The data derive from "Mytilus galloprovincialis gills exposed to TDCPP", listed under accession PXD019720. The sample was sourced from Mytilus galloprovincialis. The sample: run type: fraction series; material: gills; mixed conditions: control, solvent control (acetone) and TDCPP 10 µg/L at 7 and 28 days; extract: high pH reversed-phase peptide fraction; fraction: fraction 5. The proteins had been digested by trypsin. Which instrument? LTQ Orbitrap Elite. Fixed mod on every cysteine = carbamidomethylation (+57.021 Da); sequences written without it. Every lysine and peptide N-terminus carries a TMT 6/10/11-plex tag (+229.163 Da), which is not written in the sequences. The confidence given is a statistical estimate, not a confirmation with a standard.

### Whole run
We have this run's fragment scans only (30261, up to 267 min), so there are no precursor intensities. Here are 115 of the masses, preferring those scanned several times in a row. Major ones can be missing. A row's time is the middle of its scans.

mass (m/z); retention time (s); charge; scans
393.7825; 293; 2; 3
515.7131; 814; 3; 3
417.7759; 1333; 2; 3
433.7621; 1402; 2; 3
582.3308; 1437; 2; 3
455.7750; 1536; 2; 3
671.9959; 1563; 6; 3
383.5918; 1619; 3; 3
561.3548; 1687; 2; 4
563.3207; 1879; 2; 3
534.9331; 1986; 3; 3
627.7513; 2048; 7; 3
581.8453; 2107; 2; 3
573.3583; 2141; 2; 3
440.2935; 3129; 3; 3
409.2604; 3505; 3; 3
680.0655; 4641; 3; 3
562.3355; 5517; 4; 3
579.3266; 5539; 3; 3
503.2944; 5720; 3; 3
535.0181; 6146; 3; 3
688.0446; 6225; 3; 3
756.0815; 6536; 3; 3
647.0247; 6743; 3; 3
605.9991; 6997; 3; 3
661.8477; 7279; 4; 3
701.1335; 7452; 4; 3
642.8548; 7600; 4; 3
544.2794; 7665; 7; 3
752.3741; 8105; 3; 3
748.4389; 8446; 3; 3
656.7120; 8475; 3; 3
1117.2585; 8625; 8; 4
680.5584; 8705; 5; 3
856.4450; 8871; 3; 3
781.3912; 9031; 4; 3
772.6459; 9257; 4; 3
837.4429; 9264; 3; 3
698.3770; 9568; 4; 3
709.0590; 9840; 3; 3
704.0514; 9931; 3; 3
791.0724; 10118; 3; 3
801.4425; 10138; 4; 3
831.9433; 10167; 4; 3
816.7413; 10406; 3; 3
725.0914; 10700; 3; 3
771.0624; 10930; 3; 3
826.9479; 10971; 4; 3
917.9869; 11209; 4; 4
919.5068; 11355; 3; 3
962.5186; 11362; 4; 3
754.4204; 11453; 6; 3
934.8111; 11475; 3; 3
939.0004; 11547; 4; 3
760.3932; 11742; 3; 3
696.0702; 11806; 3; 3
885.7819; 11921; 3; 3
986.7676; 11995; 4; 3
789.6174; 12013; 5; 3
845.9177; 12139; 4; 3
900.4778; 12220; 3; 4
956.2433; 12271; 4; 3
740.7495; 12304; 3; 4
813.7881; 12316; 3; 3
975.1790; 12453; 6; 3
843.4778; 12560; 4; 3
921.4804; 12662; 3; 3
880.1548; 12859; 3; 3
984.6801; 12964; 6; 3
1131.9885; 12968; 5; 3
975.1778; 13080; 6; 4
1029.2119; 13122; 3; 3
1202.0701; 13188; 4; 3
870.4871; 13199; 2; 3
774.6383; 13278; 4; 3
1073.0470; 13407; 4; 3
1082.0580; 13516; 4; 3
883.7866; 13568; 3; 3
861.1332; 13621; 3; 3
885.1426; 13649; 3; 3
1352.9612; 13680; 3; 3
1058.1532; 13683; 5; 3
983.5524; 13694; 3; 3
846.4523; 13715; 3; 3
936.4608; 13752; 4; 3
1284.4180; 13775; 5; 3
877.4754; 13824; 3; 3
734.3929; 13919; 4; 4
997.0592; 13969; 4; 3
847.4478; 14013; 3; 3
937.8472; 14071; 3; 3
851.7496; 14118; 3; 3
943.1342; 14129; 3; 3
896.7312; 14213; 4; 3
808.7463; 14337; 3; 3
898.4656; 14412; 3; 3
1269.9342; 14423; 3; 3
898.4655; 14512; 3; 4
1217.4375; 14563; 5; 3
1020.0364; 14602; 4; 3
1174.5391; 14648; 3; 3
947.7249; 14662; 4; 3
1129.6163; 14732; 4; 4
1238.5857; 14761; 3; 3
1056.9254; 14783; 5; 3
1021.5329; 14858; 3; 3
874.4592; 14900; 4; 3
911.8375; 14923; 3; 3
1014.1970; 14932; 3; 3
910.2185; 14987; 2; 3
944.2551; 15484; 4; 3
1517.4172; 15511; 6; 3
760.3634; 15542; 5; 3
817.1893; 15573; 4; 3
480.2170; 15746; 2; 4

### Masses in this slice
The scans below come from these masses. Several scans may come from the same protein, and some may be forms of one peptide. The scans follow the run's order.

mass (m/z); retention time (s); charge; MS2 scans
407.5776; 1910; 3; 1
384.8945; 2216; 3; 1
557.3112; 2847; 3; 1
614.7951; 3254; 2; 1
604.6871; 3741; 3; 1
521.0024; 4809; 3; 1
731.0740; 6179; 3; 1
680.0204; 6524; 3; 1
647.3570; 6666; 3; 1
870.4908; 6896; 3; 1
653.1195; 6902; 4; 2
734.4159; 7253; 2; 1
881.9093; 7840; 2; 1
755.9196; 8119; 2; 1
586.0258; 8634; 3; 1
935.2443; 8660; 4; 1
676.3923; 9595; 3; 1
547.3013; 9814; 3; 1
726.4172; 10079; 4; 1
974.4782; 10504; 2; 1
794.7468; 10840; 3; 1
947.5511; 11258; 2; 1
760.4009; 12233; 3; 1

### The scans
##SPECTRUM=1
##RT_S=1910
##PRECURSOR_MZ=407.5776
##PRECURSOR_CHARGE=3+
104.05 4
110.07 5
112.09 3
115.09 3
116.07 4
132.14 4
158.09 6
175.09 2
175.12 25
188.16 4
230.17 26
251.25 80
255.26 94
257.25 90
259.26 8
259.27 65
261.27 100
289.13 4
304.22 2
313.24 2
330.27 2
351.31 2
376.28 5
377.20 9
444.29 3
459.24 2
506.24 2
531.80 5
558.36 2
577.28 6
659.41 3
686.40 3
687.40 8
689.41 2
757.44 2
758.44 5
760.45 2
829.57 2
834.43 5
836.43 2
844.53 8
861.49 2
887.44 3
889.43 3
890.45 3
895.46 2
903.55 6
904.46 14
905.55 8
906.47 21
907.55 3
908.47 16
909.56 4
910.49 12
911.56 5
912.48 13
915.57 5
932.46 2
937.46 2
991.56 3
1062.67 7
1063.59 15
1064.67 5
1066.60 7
Plausible peptides:
1) GKAEAMR	90%
Source protein: Myosin heavy chain (MHC, Q9U0S7)
Fragment annotation: {"immonium M": 104.05, "immonium R-NH3": 112.09, "y(1)-NH3": 158.09, "y(1)": 175.12, "tag ion": 230.17, "y(2)-NH3": 289.13, "y(3)": 377.20, "y(4)": 506.24, "y(5)": 577.28, "b(4)": 844.53, "b(5)": 915.57}

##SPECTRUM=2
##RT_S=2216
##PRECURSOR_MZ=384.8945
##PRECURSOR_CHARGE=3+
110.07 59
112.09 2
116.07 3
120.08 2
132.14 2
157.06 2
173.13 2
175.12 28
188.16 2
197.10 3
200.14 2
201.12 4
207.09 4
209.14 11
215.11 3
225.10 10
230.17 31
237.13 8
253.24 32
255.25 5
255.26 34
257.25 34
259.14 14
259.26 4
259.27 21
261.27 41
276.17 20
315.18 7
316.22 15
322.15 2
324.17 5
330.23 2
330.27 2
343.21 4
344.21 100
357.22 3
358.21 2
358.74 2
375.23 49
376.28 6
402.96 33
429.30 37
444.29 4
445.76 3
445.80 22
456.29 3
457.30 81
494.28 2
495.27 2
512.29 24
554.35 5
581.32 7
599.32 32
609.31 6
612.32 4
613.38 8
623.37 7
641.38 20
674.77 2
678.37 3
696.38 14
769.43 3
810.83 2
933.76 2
Plausible peptides:
1) NLPSHVTR	99%
Source protein: Insulin-like growth factor 2 mRNA-binding protein 1 (MGAL_10B074132, A0A8B6DGX5)
Fragment annotation: {"immonium H": 110.07, "immonium R-NH3": 112.09, "int. VT-CO": 173.13, "y(1)": 175.12, "int. SH-CO": 197.10, "int. VT": 201.12, "int. SH-H2O": 207.09, "int. HV-CO": 209.14, "int. SH": 225.10, "tag ion": 230.17, "int. HV": 237.13, "y(2)-NH3": 259.14, "y(2)": 276.17, "a(1)": 316.22, "int. PSH": 322.15, "int. SHV": 324.17, "b(1)": 344.21, "y(3)-H2O": 357.22, "y(3)-NH3": 358.21, "y(3)": 375.23, "a(2)": 429.30, "b(2)": 457.30, "y(4)-H2O": 494.28, "y(4)-NH3": 495.27, "y(4)": 512.29, "b(3)": 554.35, "y(5)-H2O": 581.32, "y(5)": 599.32, "a(4)": 613.38, "b(4)-H2O": 623.37, "b(4)": 641.38, "y(6)-H2O": 678.37, "y(6)": 696.38}

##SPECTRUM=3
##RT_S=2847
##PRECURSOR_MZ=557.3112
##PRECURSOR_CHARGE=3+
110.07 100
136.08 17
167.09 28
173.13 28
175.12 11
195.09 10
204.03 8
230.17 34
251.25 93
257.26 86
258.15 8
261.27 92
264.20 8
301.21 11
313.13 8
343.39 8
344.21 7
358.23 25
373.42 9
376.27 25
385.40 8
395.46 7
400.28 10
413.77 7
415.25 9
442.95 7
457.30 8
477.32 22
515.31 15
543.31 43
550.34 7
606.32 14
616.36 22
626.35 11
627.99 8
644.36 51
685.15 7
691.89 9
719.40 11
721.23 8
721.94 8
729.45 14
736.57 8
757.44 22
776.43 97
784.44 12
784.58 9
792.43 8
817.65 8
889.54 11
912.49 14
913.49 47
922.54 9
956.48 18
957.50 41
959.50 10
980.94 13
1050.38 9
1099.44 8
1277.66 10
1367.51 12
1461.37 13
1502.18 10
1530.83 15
Plausible peptides:
1) QGQTIHGITTQTR	99%
Source protein: Insulin-like growth factor 2 mRNA-binding protein 1 (MGAL_10B074132, A0A8B6DGX5)
Fragment annotation: {"immonium H": 110.07, "y(1)": 175.12, "tag ion": 230.17, "b(1)": 358.23, "b(2)": 415.25, "a(3)": 515.31, "b(3)": 543.31, "y(5)": 606.32, "a(4)": 616.36, "b(4)-H2O": 626.35, "b(4)": 644.36, "y(6)": 719.40, "a(5)": 729.45, "b(5)": 757.44, "y(7)": 776.43, "y(8)": 913.49}

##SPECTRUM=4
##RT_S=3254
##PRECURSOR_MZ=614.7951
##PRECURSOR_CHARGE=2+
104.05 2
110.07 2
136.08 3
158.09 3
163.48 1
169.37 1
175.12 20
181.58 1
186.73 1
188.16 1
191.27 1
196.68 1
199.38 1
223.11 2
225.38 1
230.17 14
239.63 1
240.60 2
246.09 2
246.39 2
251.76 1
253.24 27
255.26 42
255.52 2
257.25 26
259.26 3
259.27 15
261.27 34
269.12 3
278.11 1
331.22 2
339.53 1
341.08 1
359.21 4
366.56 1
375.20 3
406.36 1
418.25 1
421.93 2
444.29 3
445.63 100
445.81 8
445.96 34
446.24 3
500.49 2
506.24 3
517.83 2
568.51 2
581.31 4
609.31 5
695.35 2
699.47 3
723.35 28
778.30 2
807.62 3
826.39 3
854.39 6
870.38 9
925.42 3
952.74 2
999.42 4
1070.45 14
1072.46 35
Plausible peptides:
1) ESYNMAER	99%
Source protein: Myosin heavy chain (MHC, Q9U0S7)
Fragment annotation: {"immonium M": 104.05, "immonium Y": 136.08, "y(1)-NH3": 158.09, "y(1)": 175.12, "tag ion": 230.17, "a(1)": 331.22, "b(1)": 359.21, "y(3)": 375.20, "a(2)": 418.25, "b(2)": 446.24, "y(4)": 506.24, "a(3)": 581.31, "b(3)": 609.31, "a(4)": 695.35, "b(4)": 723.35, "a(5)": 826.39, "b(5)": 854.39, "y(7)": 870.38, "b(6)": 925.42}

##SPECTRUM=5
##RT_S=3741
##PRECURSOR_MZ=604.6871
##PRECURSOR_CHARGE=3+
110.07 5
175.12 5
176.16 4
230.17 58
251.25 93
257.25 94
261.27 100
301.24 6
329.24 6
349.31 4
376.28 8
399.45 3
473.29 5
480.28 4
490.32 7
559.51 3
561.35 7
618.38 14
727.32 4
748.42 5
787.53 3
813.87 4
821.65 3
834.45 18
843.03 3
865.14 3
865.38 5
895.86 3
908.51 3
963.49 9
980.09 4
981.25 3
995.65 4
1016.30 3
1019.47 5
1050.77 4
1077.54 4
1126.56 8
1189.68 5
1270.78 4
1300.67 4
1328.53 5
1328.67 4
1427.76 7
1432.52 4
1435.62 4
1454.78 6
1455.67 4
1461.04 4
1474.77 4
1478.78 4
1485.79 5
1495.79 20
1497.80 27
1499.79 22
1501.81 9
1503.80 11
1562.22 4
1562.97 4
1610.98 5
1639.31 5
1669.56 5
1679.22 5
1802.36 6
Plausible peptides:
1) VKYESEGANK	90%
Source protein: Myosin heavy chain (MHC, Q9U0S7)
Fragment annotation: {"tag ion": 230.17, "a(1)": 301.24, "b(1)": 329.24, "y(1)": 376.28, "y(2)-NH3": 473.29, "y(2)": 490.32, "y(3)": 561.35, "y(4)": 618.38, "y(6)": 834.45, "y(7)": 963.49, "y(8)": 1126.56}

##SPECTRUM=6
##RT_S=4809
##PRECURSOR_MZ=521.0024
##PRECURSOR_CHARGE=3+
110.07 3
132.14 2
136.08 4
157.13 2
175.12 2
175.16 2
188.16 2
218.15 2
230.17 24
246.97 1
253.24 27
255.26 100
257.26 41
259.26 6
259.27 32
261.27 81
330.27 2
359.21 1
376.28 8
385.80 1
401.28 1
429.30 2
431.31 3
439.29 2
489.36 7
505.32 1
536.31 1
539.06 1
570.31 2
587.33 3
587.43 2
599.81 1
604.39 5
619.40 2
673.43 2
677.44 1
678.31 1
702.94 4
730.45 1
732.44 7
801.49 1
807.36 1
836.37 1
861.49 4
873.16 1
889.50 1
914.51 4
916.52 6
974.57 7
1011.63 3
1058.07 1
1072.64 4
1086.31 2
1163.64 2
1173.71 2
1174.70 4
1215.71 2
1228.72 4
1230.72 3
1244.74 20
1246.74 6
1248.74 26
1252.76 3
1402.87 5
Plausible peptides:
1) KLEQDLK	45%
2) KIEQDLK	45%
Leucine and isoleucine cannot be told apart here.
Source protein: Myosin heavy chain (MHC, Q9U0S7)
Fragment annotation for the leading candidate: {"tag ion": 230.17, "y(1)": 376.28, "y(2)": 489.36, "b(1)": 587.43, "y(3)": 604.39, "y(4)": 732.44, "y(5)": 861.49, "y(6)": 974.57, "b(5)": 1072.64}

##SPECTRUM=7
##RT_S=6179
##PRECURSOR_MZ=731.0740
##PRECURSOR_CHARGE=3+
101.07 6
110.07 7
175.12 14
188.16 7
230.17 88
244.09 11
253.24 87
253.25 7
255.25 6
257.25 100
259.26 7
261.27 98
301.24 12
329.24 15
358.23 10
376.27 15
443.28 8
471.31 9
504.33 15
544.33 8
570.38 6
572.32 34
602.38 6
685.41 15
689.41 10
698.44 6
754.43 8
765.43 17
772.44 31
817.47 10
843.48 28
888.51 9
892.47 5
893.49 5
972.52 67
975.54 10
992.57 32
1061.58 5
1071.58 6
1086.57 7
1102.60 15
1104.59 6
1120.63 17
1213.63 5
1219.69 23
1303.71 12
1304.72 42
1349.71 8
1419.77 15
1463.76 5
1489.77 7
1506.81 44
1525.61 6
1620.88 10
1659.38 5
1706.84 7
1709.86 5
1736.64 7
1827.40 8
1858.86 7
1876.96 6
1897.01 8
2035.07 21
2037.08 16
Plausible peptides:
1) VNELSAEVQSAQSSKR	99%
Source protein: Myosin heavy chain (MHC, Q9U0S7)
Fragment annotation: {"immonium Q": 101.07, "y(1)": 175.12, "tag ion": 230.17, "a(1)": 301.24, "b(1)": 329.24, "b(2)": 443.28, "a(3)": 544.33, "b(3)": 572.32, "y(3)-NH3": 602.38, "b(4)": 685.41, "y(4)-NH3": 689.41, "b(5)-H2O": 754.43, "b(5)": 772.44, "y(5)-NH3": 817.47, "b(6)": 843.48, "y(6)-NH3": 888.51, "b(7)": 972.52, "y(7)-NH3": 975.54, "y(7)": 992.57, "b(8)": 1071.58, "y(8)": 1120.63, "y(9)": 1219.69, "y(11)": 1419.77, "y(12)-NH3": 1489.77, "y(12)": 1506.81}
Probable second peptide in the scan: LQVQPYEK, charge 2, m/z 731.94; its peaks: y(1) 376.27, b(2) 471.31, b(3) 570.38, b(4) 698.44, y(4) 765.43, y(5) 893.49

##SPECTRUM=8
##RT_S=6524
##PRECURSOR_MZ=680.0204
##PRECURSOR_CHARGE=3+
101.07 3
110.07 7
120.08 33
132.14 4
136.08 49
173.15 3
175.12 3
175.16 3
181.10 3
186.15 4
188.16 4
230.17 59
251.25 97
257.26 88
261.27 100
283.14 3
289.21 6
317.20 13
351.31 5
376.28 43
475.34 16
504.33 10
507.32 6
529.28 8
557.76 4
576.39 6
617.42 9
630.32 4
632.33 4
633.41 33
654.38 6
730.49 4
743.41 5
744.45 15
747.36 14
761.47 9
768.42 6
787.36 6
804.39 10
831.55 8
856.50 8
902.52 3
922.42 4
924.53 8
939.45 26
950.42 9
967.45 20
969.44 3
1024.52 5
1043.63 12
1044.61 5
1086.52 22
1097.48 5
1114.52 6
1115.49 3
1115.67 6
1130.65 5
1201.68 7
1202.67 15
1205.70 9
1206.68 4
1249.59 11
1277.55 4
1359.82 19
Plausible peptides:
1) RMDDGYFYQGTVK	99%
Source protein: VWFA domain-containing protein (MGAL_10B079265, A0A8B6FVB6)
Fragment annotation: {"immonium Q": 101.07, "immonium F": 120.08, "immonium Y": 136.08, "tag ion": 230.17, "y(1)": 376.28, "y(2)": 475.34, "b(7)++": 557.76, "y(3)": 576.39, "b(3)": 632.33, "y(4)": 633.41, "y(5)-NH3": 744.45, "b(4)": 747.36, "y(5)": 761.47, "b(5)-NH3": 787.36, "b(5)": 804.39, "y(6)": 924.53, "a(6)": 939.45, "b(6)-NH3": 950.42, "b(6)": 967.45, "a(7)": 1086.52, "b(7)-NH3": 1097.48, "b(7)": 1114.52}

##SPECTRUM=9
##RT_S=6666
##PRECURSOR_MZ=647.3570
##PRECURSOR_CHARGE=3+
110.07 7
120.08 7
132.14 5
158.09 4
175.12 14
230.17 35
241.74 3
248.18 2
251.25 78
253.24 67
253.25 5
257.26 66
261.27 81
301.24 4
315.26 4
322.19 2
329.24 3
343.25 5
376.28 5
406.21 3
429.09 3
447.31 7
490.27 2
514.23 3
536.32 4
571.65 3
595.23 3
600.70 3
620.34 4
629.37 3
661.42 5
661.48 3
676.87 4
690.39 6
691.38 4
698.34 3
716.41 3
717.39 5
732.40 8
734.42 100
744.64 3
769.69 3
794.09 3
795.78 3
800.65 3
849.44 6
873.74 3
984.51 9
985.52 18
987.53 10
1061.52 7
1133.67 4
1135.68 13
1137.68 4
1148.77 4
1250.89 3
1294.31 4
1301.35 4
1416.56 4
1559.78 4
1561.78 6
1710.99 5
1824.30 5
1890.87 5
Plausible peptides:
1) IKDEM[+15.9949]DPTLTFR	99%
Source protein: Succinate dehydrogenase [ubiquinone] iron-sulfur subunit, mitochondrial (MGAL_10B013957, A0A8B6BH70)
Fragment annotation: {"immonium F": 120.08, "y(1)-NH3": 158.09, "y(1)": 175.12, "tag ion": 230.17, "a(1)": 315.26, "y(2)": 322.19, "b(1)": 343.25, "y(3)-NH3": 406.21, "y(4)": 536.32, "y(5)-NH3": 620.34, "y(6)-H2O": 716.41, "y(6)-NH3": 717.39, "y(6)": 734.42, "y(7)": 849.44, "y(9)-CH4SO": 1061.52}

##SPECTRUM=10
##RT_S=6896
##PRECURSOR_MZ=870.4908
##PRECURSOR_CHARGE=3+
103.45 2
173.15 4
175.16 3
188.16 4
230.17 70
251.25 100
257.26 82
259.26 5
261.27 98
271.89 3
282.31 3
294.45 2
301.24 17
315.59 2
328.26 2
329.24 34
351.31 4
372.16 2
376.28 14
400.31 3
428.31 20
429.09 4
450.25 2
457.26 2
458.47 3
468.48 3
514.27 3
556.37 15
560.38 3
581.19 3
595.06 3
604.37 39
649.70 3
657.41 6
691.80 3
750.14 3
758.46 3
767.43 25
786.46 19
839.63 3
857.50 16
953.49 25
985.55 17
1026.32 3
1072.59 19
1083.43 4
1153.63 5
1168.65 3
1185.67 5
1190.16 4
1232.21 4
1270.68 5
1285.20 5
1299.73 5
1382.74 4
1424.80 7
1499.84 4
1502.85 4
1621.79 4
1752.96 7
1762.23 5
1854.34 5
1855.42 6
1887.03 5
Plausible peptides:
1) VVQTEAQSLNKGEYPMK	99%
Source protein: Insulin-like growth factor 2 mRNA-binding protein 1 (MGAL_10B074132, A0A8B6DGX5)
Fragment annotation: {"tag ion": 230.17, "a(1)": 301.24, "b(1)": 329.24, "y(1)": 376.28, "a(2)": 400.31, "b(2)": 428.31, "b(3)": 556.37, "y(3)": 604.37, "b(4)": 657.41, "a(5)": 758.46, "y(4)": 767.43, "b(5)": 786.46, "b(6)": 857.50, "y(6)": 953.49, "b(7)": 985.55, "b(8)": 1072.59, "b(9)-NH3": 1168.65, "b(9)": 1185.67, "y(8)": 1424.80, "y(11)": 1752.96}

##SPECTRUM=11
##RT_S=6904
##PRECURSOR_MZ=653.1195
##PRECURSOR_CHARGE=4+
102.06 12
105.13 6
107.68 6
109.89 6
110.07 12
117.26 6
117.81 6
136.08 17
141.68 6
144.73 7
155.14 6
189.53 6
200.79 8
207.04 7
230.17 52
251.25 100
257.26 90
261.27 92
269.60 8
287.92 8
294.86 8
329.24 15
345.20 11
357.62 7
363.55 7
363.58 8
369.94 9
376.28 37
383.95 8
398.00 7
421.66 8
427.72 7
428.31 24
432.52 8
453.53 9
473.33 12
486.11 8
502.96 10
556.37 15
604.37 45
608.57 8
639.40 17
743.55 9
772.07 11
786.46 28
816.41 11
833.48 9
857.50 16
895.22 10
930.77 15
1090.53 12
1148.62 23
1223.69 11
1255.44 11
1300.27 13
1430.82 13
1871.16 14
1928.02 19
Same neutral mass as scan 10, in a different charge state and at about the same time. Recurring here: scan 10's b(1), b(2), b(3), b(5), b(6), y(1) and y(3).
Plausible peptides:
1) VVQTEAQSLNKGEYPMK	90%
Source protein: Insulin-like growth factor 2 mRNA-binding protein 1 (MGAL_10B074132, A0A8B6DGX5)
Fragment annotation: {"immonium E": 102.06, "immonium Y": 136.08, "tag ion": 230.17, "b(1)": 329.24, "y(1)": 376.28, "b(2)": 428.31, "b(3)": 556.37, "y(3)": 604.37, "b(4)-H2O": 639.40, "b(5)": 786.46, "b(6)": 857.50}

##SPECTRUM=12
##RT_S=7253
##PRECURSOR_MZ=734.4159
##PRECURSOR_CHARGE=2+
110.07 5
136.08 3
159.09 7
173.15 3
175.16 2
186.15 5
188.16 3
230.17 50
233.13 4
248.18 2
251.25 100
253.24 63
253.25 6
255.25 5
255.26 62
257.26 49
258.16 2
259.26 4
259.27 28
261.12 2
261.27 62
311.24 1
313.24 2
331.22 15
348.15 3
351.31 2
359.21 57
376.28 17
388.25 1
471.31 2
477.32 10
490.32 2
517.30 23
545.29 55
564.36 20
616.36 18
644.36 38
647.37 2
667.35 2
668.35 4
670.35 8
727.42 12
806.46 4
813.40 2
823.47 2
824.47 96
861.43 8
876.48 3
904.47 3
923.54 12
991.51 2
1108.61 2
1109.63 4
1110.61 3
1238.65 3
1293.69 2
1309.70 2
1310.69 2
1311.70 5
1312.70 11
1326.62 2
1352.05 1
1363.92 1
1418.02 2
Plausible peptides:
1) EWVPYSTK	99%
Source protein: Branched-chain-amino-acid aminotransferase (MGAL_10B058119, A0A8B6BGF5)
Fragment annotation: {"immonium Y": 136.08, "immonium W": 159.09, "tag ion": 230.17, "int. PY-CO": 233.13, "int. PY": 261.12, "a(1)": 331.22, "int. PYS": 348.15, "b(1)": 359.21, "y(1)": 376.28, "y(2)": 477.32, "a(2)": 517.30, "b(2)": 545.29, "y(3)": 564.36, "a(3)": 616.36, "b(3)": 644.36, "y(4)": 727.42, "y(5)-H2O": 806.46, "y(5)": 824.47, "a(5)": 876.48, "b(5)": 904.47, "y(6)": 923.54, "b(6)": 991.51, "y(7)": 1109.63}

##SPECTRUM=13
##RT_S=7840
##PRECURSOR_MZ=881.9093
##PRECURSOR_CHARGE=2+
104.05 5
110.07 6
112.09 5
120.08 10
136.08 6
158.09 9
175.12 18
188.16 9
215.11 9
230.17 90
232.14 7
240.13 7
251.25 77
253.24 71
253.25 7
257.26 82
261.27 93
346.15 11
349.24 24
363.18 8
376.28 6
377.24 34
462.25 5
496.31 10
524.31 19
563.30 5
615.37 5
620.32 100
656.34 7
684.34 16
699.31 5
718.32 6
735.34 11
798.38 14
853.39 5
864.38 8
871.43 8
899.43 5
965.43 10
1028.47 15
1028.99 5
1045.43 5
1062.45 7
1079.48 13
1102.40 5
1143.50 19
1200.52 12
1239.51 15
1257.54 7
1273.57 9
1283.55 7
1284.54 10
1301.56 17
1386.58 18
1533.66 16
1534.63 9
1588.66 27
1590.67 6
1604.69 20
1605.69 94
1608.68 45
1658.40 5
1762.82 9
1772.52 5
Plausible peptides:
1) FFCNTEDGTVMGR	99%
Source protein: Sodium/potassium-transporting ATPase subunit beta (MGAL_10B069418, A0A8B6G2E0)
Fragment annotation: {"immonium M": 104.05, "immonium R-NH3": 112.09, "immonium F": 120.08, "y(1)-NH3": 158.09, "y(1)": 175.12, "y(2)-NH3": 215.11, "tag ion": 230.17, "y(2)": 232.14, "y(3)-NH3": 346.15, "a(1)": 349.24, "y(3)": 363.18, "b(1)": 377.24, "y(4)": 462.25, "a(2)": 496.31, "b(2)": 524.31, "y(5)": 563.30, "y(6)": 620.32, "a(3)": 656.34, "b(3)": 684.34, "y(7)-NH3": 718.32, "y(7)": 735.34, "b(4)": 798.38, "y(8)": 864.38, "a(5)": 871.43, "b(5)": 899.43, "y(9)": 965.43, "b(6)": 1028.47, "y(10)-NH3": 1062.45, "y(10)": 1079.48, "b(7)": 1143.50, "b(8)": 1200.52, "y(11)": 1239.51, "a(9)": 1273.57, "b(9)-H2O": 1283.55, "b(9)-NH3": 1284.54, "b(9)": 1301.56, "y(12)": 1386.58}

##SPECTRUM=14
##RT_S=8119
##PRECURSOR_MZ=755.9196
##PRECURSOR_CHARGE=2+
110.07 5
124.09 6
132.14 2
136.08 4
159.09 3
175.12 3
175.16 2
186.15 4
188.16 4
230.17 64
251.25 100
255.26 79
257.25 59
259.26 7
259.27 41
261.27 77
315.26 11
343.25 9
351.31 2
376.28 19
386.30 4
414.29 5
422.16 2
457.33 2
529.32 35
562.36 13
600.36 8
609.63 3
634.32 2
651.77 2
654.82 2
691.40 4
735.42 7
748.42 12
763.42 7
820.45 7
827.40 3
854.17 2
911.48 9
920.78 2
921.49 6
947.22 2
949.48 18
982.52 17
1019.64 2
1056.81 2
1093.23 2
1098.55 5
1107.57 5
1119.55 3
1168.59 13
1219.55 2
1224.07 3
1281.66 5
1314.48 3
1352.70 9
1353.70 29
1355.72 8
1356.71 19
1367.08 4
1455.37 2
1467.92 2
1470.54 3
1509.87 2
Plausible peptides:
1) LADAYGEWK	99%
Source protein: VWFA domain-containing protein (MGAL_10B079265, A0A8B6FVB6)
Fragment annotation: {"immonium Y": 136.08, "immonium W": 159.09, "tag ion": 230.17, "a(1)": 315.26, "b(1)": 343.25, "y(1)": 376.28, "a(2)": 386.30, "b(2)": 414.29, "b(3)": 529.32, "y(2)": 562.36, "b(4)": 600.36, "y(3)": 691.40, "a(5)": 735.42, "y(4)": 748.42, "b(5)": 763.42, "b(6)": 820.45, "y(5)": 911.48, "a(7)": 921.49, "b(7)": 949.48, "y(6)": 982.52, "y(8)": 1168.59}

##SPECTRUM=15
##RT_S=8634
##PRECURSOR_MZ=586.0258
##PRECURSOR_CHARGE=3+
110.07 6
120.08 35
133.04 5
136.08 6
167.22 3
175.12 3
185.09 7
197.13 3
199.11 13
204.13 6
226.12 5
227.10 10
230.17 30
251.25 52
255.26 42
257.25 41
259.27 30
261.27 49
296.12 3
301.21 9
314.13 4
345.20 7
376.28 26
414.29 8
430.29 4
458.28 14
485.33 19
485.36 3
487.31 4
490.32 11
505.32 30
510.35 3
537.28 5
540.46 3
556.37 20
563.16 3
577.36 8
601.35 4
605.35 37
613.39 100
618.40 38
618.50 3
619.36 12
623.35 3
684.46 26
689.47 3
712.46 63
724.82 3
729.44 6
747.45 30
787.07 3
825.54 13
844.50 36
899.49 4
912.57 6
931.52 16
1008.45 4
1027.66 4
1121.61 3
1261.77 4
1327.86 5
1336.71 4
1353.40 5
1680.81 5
Plausible peptides:
1) ALAAGVISPELEK	99%
Source protein: arginine--tRNA ligase (MGAL_10B089618, A0A8B6FFP7)
Fragment annotation: {"int. SP": 185.09, "int. PE-CO": 199.11, "int. PE": 227.10, "tag ion": 230.17, "int. SPE-H2O": 296.12, "b(1)": 301.21, "int. SPE": 314.13, "y(1)": 376.28, "b(2)": 414.29, "b(3)": 485.33, "y(2)-H2O": 487.31, "y(2)": 505.32, "b(4)": 556.37, "b(5)": 613.39, "y(3)": 618.40, "a(6)": 684.46, "b(6)": 712.46, "y(4)-H2O": 729.44, "y(4)": 747.45, "b(7)": 825.54, "y(5)": 844.50, "b(8)": 912.57, "y(6)": 931.52}

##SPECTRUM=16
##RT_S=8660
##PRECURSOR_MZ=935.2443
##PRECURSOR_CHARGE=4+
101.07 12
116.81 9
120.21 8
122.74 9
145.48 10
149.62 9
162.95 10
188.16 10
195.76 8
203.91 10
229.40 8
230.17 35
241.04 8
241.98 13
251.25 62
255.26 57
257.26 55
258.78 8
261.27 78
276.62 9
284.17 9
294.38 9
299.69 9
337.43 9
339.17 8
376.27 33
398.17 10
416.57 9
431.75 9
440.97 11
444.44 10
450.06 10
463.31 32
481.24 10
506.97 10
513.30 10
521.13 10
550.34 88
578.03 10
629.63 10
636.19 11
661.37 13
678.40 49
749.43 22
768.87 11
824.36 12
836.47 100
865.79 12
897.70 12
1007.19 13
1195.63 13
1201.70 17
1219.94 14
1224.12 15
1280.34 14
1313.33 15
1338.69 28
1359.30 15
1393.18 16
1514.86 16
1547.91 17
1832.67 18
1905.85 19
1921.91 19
Plausible peptides:
1) KGAENELFEANDRVNELSAEVQSAQSSK	60%
2) other	40%
Source protein: Myosin heavy chain (MHC, Q9U0S7), if the peptide is right
Fragment annotation: {"immonium Q": 101.07, "tag ion": 230.17, "y(1)": 376.27, "y(2)": 463.31, "y(3)": 550.34, "y(4)-NH3": 661.37, "y(4)": 678.40, "y(5)": 749.43, "y(6)": 836.47}

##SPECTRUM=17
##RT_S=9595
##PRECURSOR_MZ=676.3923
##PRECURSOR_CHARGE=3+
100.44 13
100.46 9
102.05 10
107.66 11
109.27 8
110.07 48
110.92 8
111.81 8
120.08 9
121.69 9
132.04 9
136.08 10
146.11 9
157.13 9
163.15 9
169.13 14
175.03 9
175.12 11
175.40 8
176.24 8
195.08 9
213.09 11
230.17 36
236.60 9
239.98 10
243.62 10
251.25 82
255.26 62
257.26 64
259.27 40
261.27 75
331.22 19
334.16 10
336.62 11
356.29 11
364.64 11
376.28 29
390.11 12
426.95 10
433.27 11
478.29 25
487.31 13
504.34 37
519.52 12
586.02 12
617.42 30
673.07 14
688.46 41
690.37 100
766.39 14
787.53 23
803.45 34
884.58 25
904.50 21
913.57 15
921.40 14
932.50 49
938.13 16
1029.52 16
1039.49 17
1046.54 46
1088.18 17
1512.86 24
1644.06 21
Plausible peptides:
1) TFPDLENPPVAIQK	99%
Source protein: arginine--tRNA ligase (MGAL_10B089618, A0A8B6FFP7)
Fragment annotation: {"immonium E": 102.05, "immonium F": 120.08, "tag ion": 230.17, "b(1)": 331.22, "y(1)": 376.28, "b(2)": 478.29, "y(2)-NH3": 487.31, "y(2)": 504.34, "y(3)": 617.42, "y(4)": 688.46, "b(4)": 690.37, "y(5)": 787.53, "b(5)": 803.45, "y(6)": 884.58, "a(6)": 904.50, "b(6)": 932.50, "b(7)-NH3": 1029.52, "b(7)": 1046.54}

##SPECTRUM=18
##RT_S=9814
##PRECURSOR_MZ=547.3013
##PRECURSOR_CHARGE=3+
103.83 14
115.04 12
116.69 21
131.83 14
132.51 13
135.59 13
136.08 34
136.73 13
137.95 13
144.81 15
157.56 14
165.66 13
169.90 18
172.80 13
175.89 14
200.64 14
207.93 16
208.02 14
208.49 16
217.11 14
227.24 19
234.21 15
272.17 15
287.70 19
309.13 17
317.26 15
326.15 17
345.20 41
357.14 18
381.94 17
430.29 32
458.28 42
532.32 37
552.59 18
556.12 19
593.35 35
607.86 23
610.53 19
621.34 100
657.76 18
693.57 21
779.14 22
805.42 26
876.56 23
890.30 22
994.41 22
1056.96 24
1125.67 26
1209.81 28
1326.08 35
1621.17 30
Plausible peptides:
1) DLYITGSEFIPR	99%
Source protein: NADH dehydrogenase [ubiquinone] 1 alpha subcomplex subunit 1 (MGAL_10B052905, A0A8B6F900)
Fragment annotation: {"immonium Y": 136.08, "y(2)": 272.17, "b(1)": 345.20, "a(2)": 430.29, "b(2)": 458.28, "y(4)": 532.32, "a(3)": 593.35, "b(3)": 621.34, "y(7)": 805.42}

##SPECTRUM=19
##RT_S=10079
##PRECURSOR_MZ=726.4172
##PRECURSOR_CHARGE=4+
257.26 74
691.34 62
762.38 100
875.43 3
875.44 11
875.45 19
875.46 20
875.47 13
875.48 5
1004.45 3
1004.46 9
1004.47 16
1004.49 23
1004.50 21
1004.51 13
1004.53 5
Plausible peptides:
1) KKLEQDINELEIALDSSNR	60%
2) other	40%
Source protein: Myosin heavy chain (MHC, Q9U0S7), if the peptide is right
Fragment annotation: {"y(6)": 691.34, "y(7)": 762.38, "y(8)": 875.46, "y(9)": 1004.50}

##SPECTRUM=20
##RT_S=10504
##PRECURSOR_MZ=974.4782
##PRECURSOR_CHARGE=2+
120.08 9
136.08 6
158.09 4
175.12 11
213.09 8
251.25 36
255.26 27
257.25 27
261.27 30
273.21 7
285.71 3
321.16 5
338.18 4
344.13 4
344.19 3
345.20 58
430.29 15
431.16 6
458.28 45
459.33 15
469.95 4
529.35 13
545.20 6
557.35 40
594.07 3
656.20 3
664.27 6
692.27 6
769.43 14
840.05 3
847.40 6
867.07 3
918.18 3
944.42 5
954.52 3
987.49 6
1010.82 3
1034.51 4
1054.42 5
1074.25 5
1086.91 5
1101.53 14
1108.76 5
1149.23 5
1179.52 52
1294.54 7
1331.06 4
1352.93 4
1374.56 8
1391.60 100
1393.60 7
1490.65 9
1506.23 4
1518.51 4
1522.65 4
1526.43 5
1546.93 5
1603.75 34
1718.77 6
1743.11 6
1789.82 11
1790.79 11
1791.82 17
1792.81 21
Plausible peptides:
1) DLVPDMSNFYAQYR	99%
Source protein: Succinate dehydrogenase [ubiquinone] iron-sulfur subunit, mitochondrial (MGAL_10B013957, A0A8B6BH70)
Fragment annotation: {"immonium F": 120.08, "immonium Y": 136.08, "y(1)-NH3": 158.09, "y(1)": 175.12, "int. PD": 213.09, "y(2)-NH3": 321.16, "y(2)": 338.18, "int. PDM": 344.13, "b(1)": 345.20, "a(2)": 430.29, "int. PDMS": 431.16, "b(2)": 458.28, "a(3)": 529.35, "int. PDMSN": 545.20, "b(3)": 557.35, "int. PDMSNF": 692.27, "b(5)": 769.43, "y(6)": 847.40, "y(7)-NH3": 944.42, "b(7)": 987.49, "b(8)": 1101.53, "y(9)": 1179.52, "y(10)": 1294.54, "y(11)-NH3": 1374.56, "y(11)": 1391.60, "y(12)": 1490.65, "y(13)": 1603.75}

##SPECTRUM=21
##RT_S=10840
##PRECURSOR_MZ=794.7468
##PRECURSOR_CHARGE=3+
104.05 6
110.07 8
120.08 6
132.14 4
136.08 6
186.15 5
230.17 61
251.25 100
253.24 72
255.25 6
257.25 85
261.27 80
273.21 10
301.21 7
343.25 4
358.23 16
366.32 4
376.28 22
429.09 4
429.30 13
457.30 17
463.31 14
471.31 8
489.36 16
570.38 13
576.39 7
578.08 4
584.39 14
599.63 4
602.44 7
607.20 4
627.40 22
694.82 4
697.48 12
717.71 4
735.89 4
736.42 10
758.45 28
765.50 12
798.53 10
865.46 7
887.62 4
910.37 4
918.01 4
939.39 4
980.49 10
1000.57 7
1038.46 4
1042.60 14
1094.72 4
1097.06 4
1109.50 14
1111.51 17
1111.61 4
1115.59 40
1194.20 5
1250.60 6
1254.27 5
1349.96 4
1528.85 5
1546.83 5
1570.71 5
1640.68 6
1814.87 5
Plausible peptides:
1) AGVLGMLEDMRDECLSK	99%
Source protein: Myosin heavy chain (MHC, Q9U0S7)
Fragment annotation: {"immonium M": 104.05, "tag ion": 230.17, "a(1)": 273.21, "b(1)": 301.21, "b(2)": 358.23, "y(1)": 376.28, "a(3)": 429.30, "b(3)": 457.30, "y(2)": 463.31, "b(4)": 570.38, "y(3)": 576.39, "b(5)": 627.40, "y(4)": 736.42, "b(6)": 758.45, "y(5)": 865.46, "y(6)": 980.49, "b(8)": 1000.57, "b(9)": 1115.59, "y(8)-NH3": 1250.60}
Probable second peptide in the scan: IQLLTEDCAESQYILK, charge 3, m/z 794.77; its peaks: b(2) 471.31, y(2) 489.36, b(3) 584.39, y(3) 602.44, b(4) 697.48, y(4) 765.50, b(5) 798.53, b(7) 1042.60

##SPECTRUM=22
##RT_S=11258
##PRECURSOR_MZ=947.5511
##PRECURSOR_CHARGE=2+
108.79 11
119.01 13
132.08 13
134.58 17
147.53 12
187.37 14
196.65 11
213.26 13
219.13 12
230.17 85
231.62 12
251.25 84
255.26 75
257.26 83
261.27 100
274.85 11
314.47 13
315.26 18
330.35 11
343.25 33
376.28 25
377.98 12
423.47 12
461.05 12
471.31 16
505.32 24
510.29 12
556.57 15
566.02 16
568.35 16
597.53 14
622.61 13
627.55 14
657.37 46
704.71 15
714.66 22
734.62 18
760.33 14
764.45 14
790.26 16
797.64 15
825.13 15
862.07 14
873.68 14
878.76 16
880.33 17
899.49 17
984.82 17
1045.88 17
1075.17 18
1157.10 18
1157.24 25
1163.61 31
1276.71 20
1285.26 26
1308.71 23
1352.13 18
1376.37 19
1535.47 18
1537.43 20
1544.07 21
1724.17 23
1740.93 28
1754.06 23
Plausible peptides:
1) IAGADIETYLLEK	99%
Source protein: Myosin heavy chain (MHC, Q9U0S7)
Fragment annotation: {"tag ion": 230.17, "a(1)": 315.26, "b(1)": 343.25, "y(1)": 376.28, "b(3)": 471.31, "y(2)": 505.32, "b(5)": 657.37, "b(7)": 899.49, "b(9)": 1163.61, "b(10)": 1276.71}

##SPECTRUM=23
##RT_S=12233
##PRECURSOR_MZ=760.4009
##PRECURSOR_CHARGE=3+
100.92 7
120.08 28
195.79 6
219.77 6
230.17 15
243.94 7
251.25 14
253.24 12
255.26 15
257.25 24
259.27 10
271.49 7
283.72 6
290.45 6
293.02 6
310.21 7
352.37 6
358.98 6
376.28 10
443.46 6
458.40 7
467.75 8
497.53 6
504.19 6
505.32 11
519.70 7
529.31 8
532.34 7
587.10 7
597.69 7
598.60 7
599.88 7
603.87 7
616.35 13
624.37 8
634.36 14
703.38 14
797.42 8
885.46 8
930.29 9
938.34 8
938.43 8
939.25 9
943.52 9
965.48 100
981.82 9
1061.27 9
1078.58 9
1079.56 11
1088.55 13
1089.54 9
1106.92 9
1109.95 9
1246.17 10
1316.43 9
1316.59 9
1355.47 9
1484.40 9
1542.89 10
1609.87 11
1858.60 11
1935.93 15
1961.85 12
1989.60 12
Plausible peptides:
1) IADSSFDILGFSYEEK	99%
Source protein: Myosin heavy chain (MHC, Q9U0S7)
Fragment annotation: {"immonium F": 120.08, "tag ion": 230.17, "y(1)": 376.28, "y(2)": 505.32, "b(3)": 529.31, "b(4)": 616.35, "y(3)": 634.36, "b(5)": 703.38, "y(4)": 797.42, "b(7)": 965.48, "b(8)": 1078.58, "y(7)": 1088.55}

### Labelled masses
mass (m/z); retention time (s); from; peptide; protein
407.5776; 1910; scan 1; GKAEAMR; MHC
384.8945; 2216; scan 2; NLPSHVTR; Insulin-like growth factor 2 mRNA-binding protein 1 (A0A8B6DGX5)
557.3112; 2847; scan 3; QGQTIHGITTQTR; Insulin-like growth factor 2 mRNA-binding protein 1 (A0A8B6DGX5)
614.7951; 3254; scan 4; ESYNMAER; MHC
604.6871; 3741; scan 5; VKYESEGANK; MHC
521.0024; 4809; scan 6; KLEQDLK (I or L uncertain); MHC
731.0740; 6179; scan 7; VNELSAEVQSAQSSKR; MHC
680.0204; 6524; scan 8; RMDDGYFYQGTVK; VWFA domain-containing protein (A0A8B6FVB6)
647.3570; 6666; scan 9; IKDEM[+15.9949]DPTLTFR; Succinate dehydrogenase [ubiquinone] iron-sulfur subunit, mitochondrial (A0A8B6BH70)
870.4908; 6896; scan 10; VVQTEAQSLNKGEYPMK; Insulin-like growth factor 2 mRNA-binding protein 1 (A0A8B6DGX5)
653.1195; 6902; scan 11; VVQTEAQSLNKGEYPMK; Insulin-like growth factor 2 mRNA-binding protein 1 (A0A8B6DGX5)
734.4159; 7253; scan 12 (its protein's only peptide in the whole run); EWVPYSTK; Branched-chain-amino-acid aminotransferase (A0A8B6BGF5) (rests on one peptide)
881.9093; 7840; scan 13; FFCNTEDGTVMGR; Sodium/potassium-transporting ATPase subunit beta (A0A8B6G2E0)
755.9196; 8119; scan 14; LADAYGEWK; VWFA domain-containing protein (A0A8B6FVB6)
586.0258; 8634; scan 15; ALAAGVISPELEK; arginine--tRNA ligase (A0A8B6FFP7)
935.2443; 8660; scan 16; KGAENELFEANDRVNELSAEVQSAQSSK (uncertain); MHC, if the peptide is right
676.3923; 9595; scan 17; TFPDLENPPVAIQK; arginine--tRNA ligase (A0A8B6FFP7)
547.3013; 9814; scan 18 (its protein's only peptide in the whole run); DLYITGSEFIPR; NADH dehydrogenase [ubiquinone] 1 alpha subcomplex subunit 1 (A0A8B6F900) (rests on one peptide)
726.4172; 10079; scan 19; KKLEQDINELEIALDSSNR (uncertain); MHC, if the peptide is right
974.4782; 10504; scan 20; DLVPDMSNFYAQYR; Succinate dehydrogenase [ubiquinone] iron-sulfur subunit, mitochondrial (A0A8B6BH70)
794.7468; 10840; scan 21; AGVLGMLEDMRDECLSK; MHC
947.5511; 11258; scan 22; IAGADIETYLLEK; MHC
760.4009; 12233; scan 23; IADSSFDILGFSYEEK; MHC

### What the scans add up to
- Scans 1, 4, 5, 6, 7, 21, 22 and 23: 8 peptides of Myosin heavy chain (MHC, Q9U0S7). These scans cover residues 25-37, 98-113, 531-547, 818-824, 1137-1146, 1371-1377, 1433-1440 and 1477-1492 of its 1705 residues. Scans 16 and 19 may belong here too.
- Scans 2, 3, 10 and 11: 3 peptides of Insulin-like growth factor 2 mRNA-binding protein 1 (MGAL_10B074132, A0A8B6DGX5). These scans cover residues 107-114, 216-228 and 264-280 of its 622 residues.
- Scans 8 and 14: 2 peptides of VWFA domain-containing protein (MGAL_10B079265, A0A8B6FVB6). These scans cover residues 319-331 and 663-671 of its 1072 residues.
- Scans 9 and 20: 2 peptides of Succinate dehydrogenase [ubiquinone] iron-sulfur subunit, mitochondrial (MGAL_10B013957, A0A8B6BH70). These scans cover residues 77-88 and 136-149 of its 282 residues.
- Scans 15 and 17: 2 peptides of arginine--tRNA ligase (MGAL_10B089618, A0A8B6FFP7). These scans cover residues 34-46 and 94-107 of its 456 residues.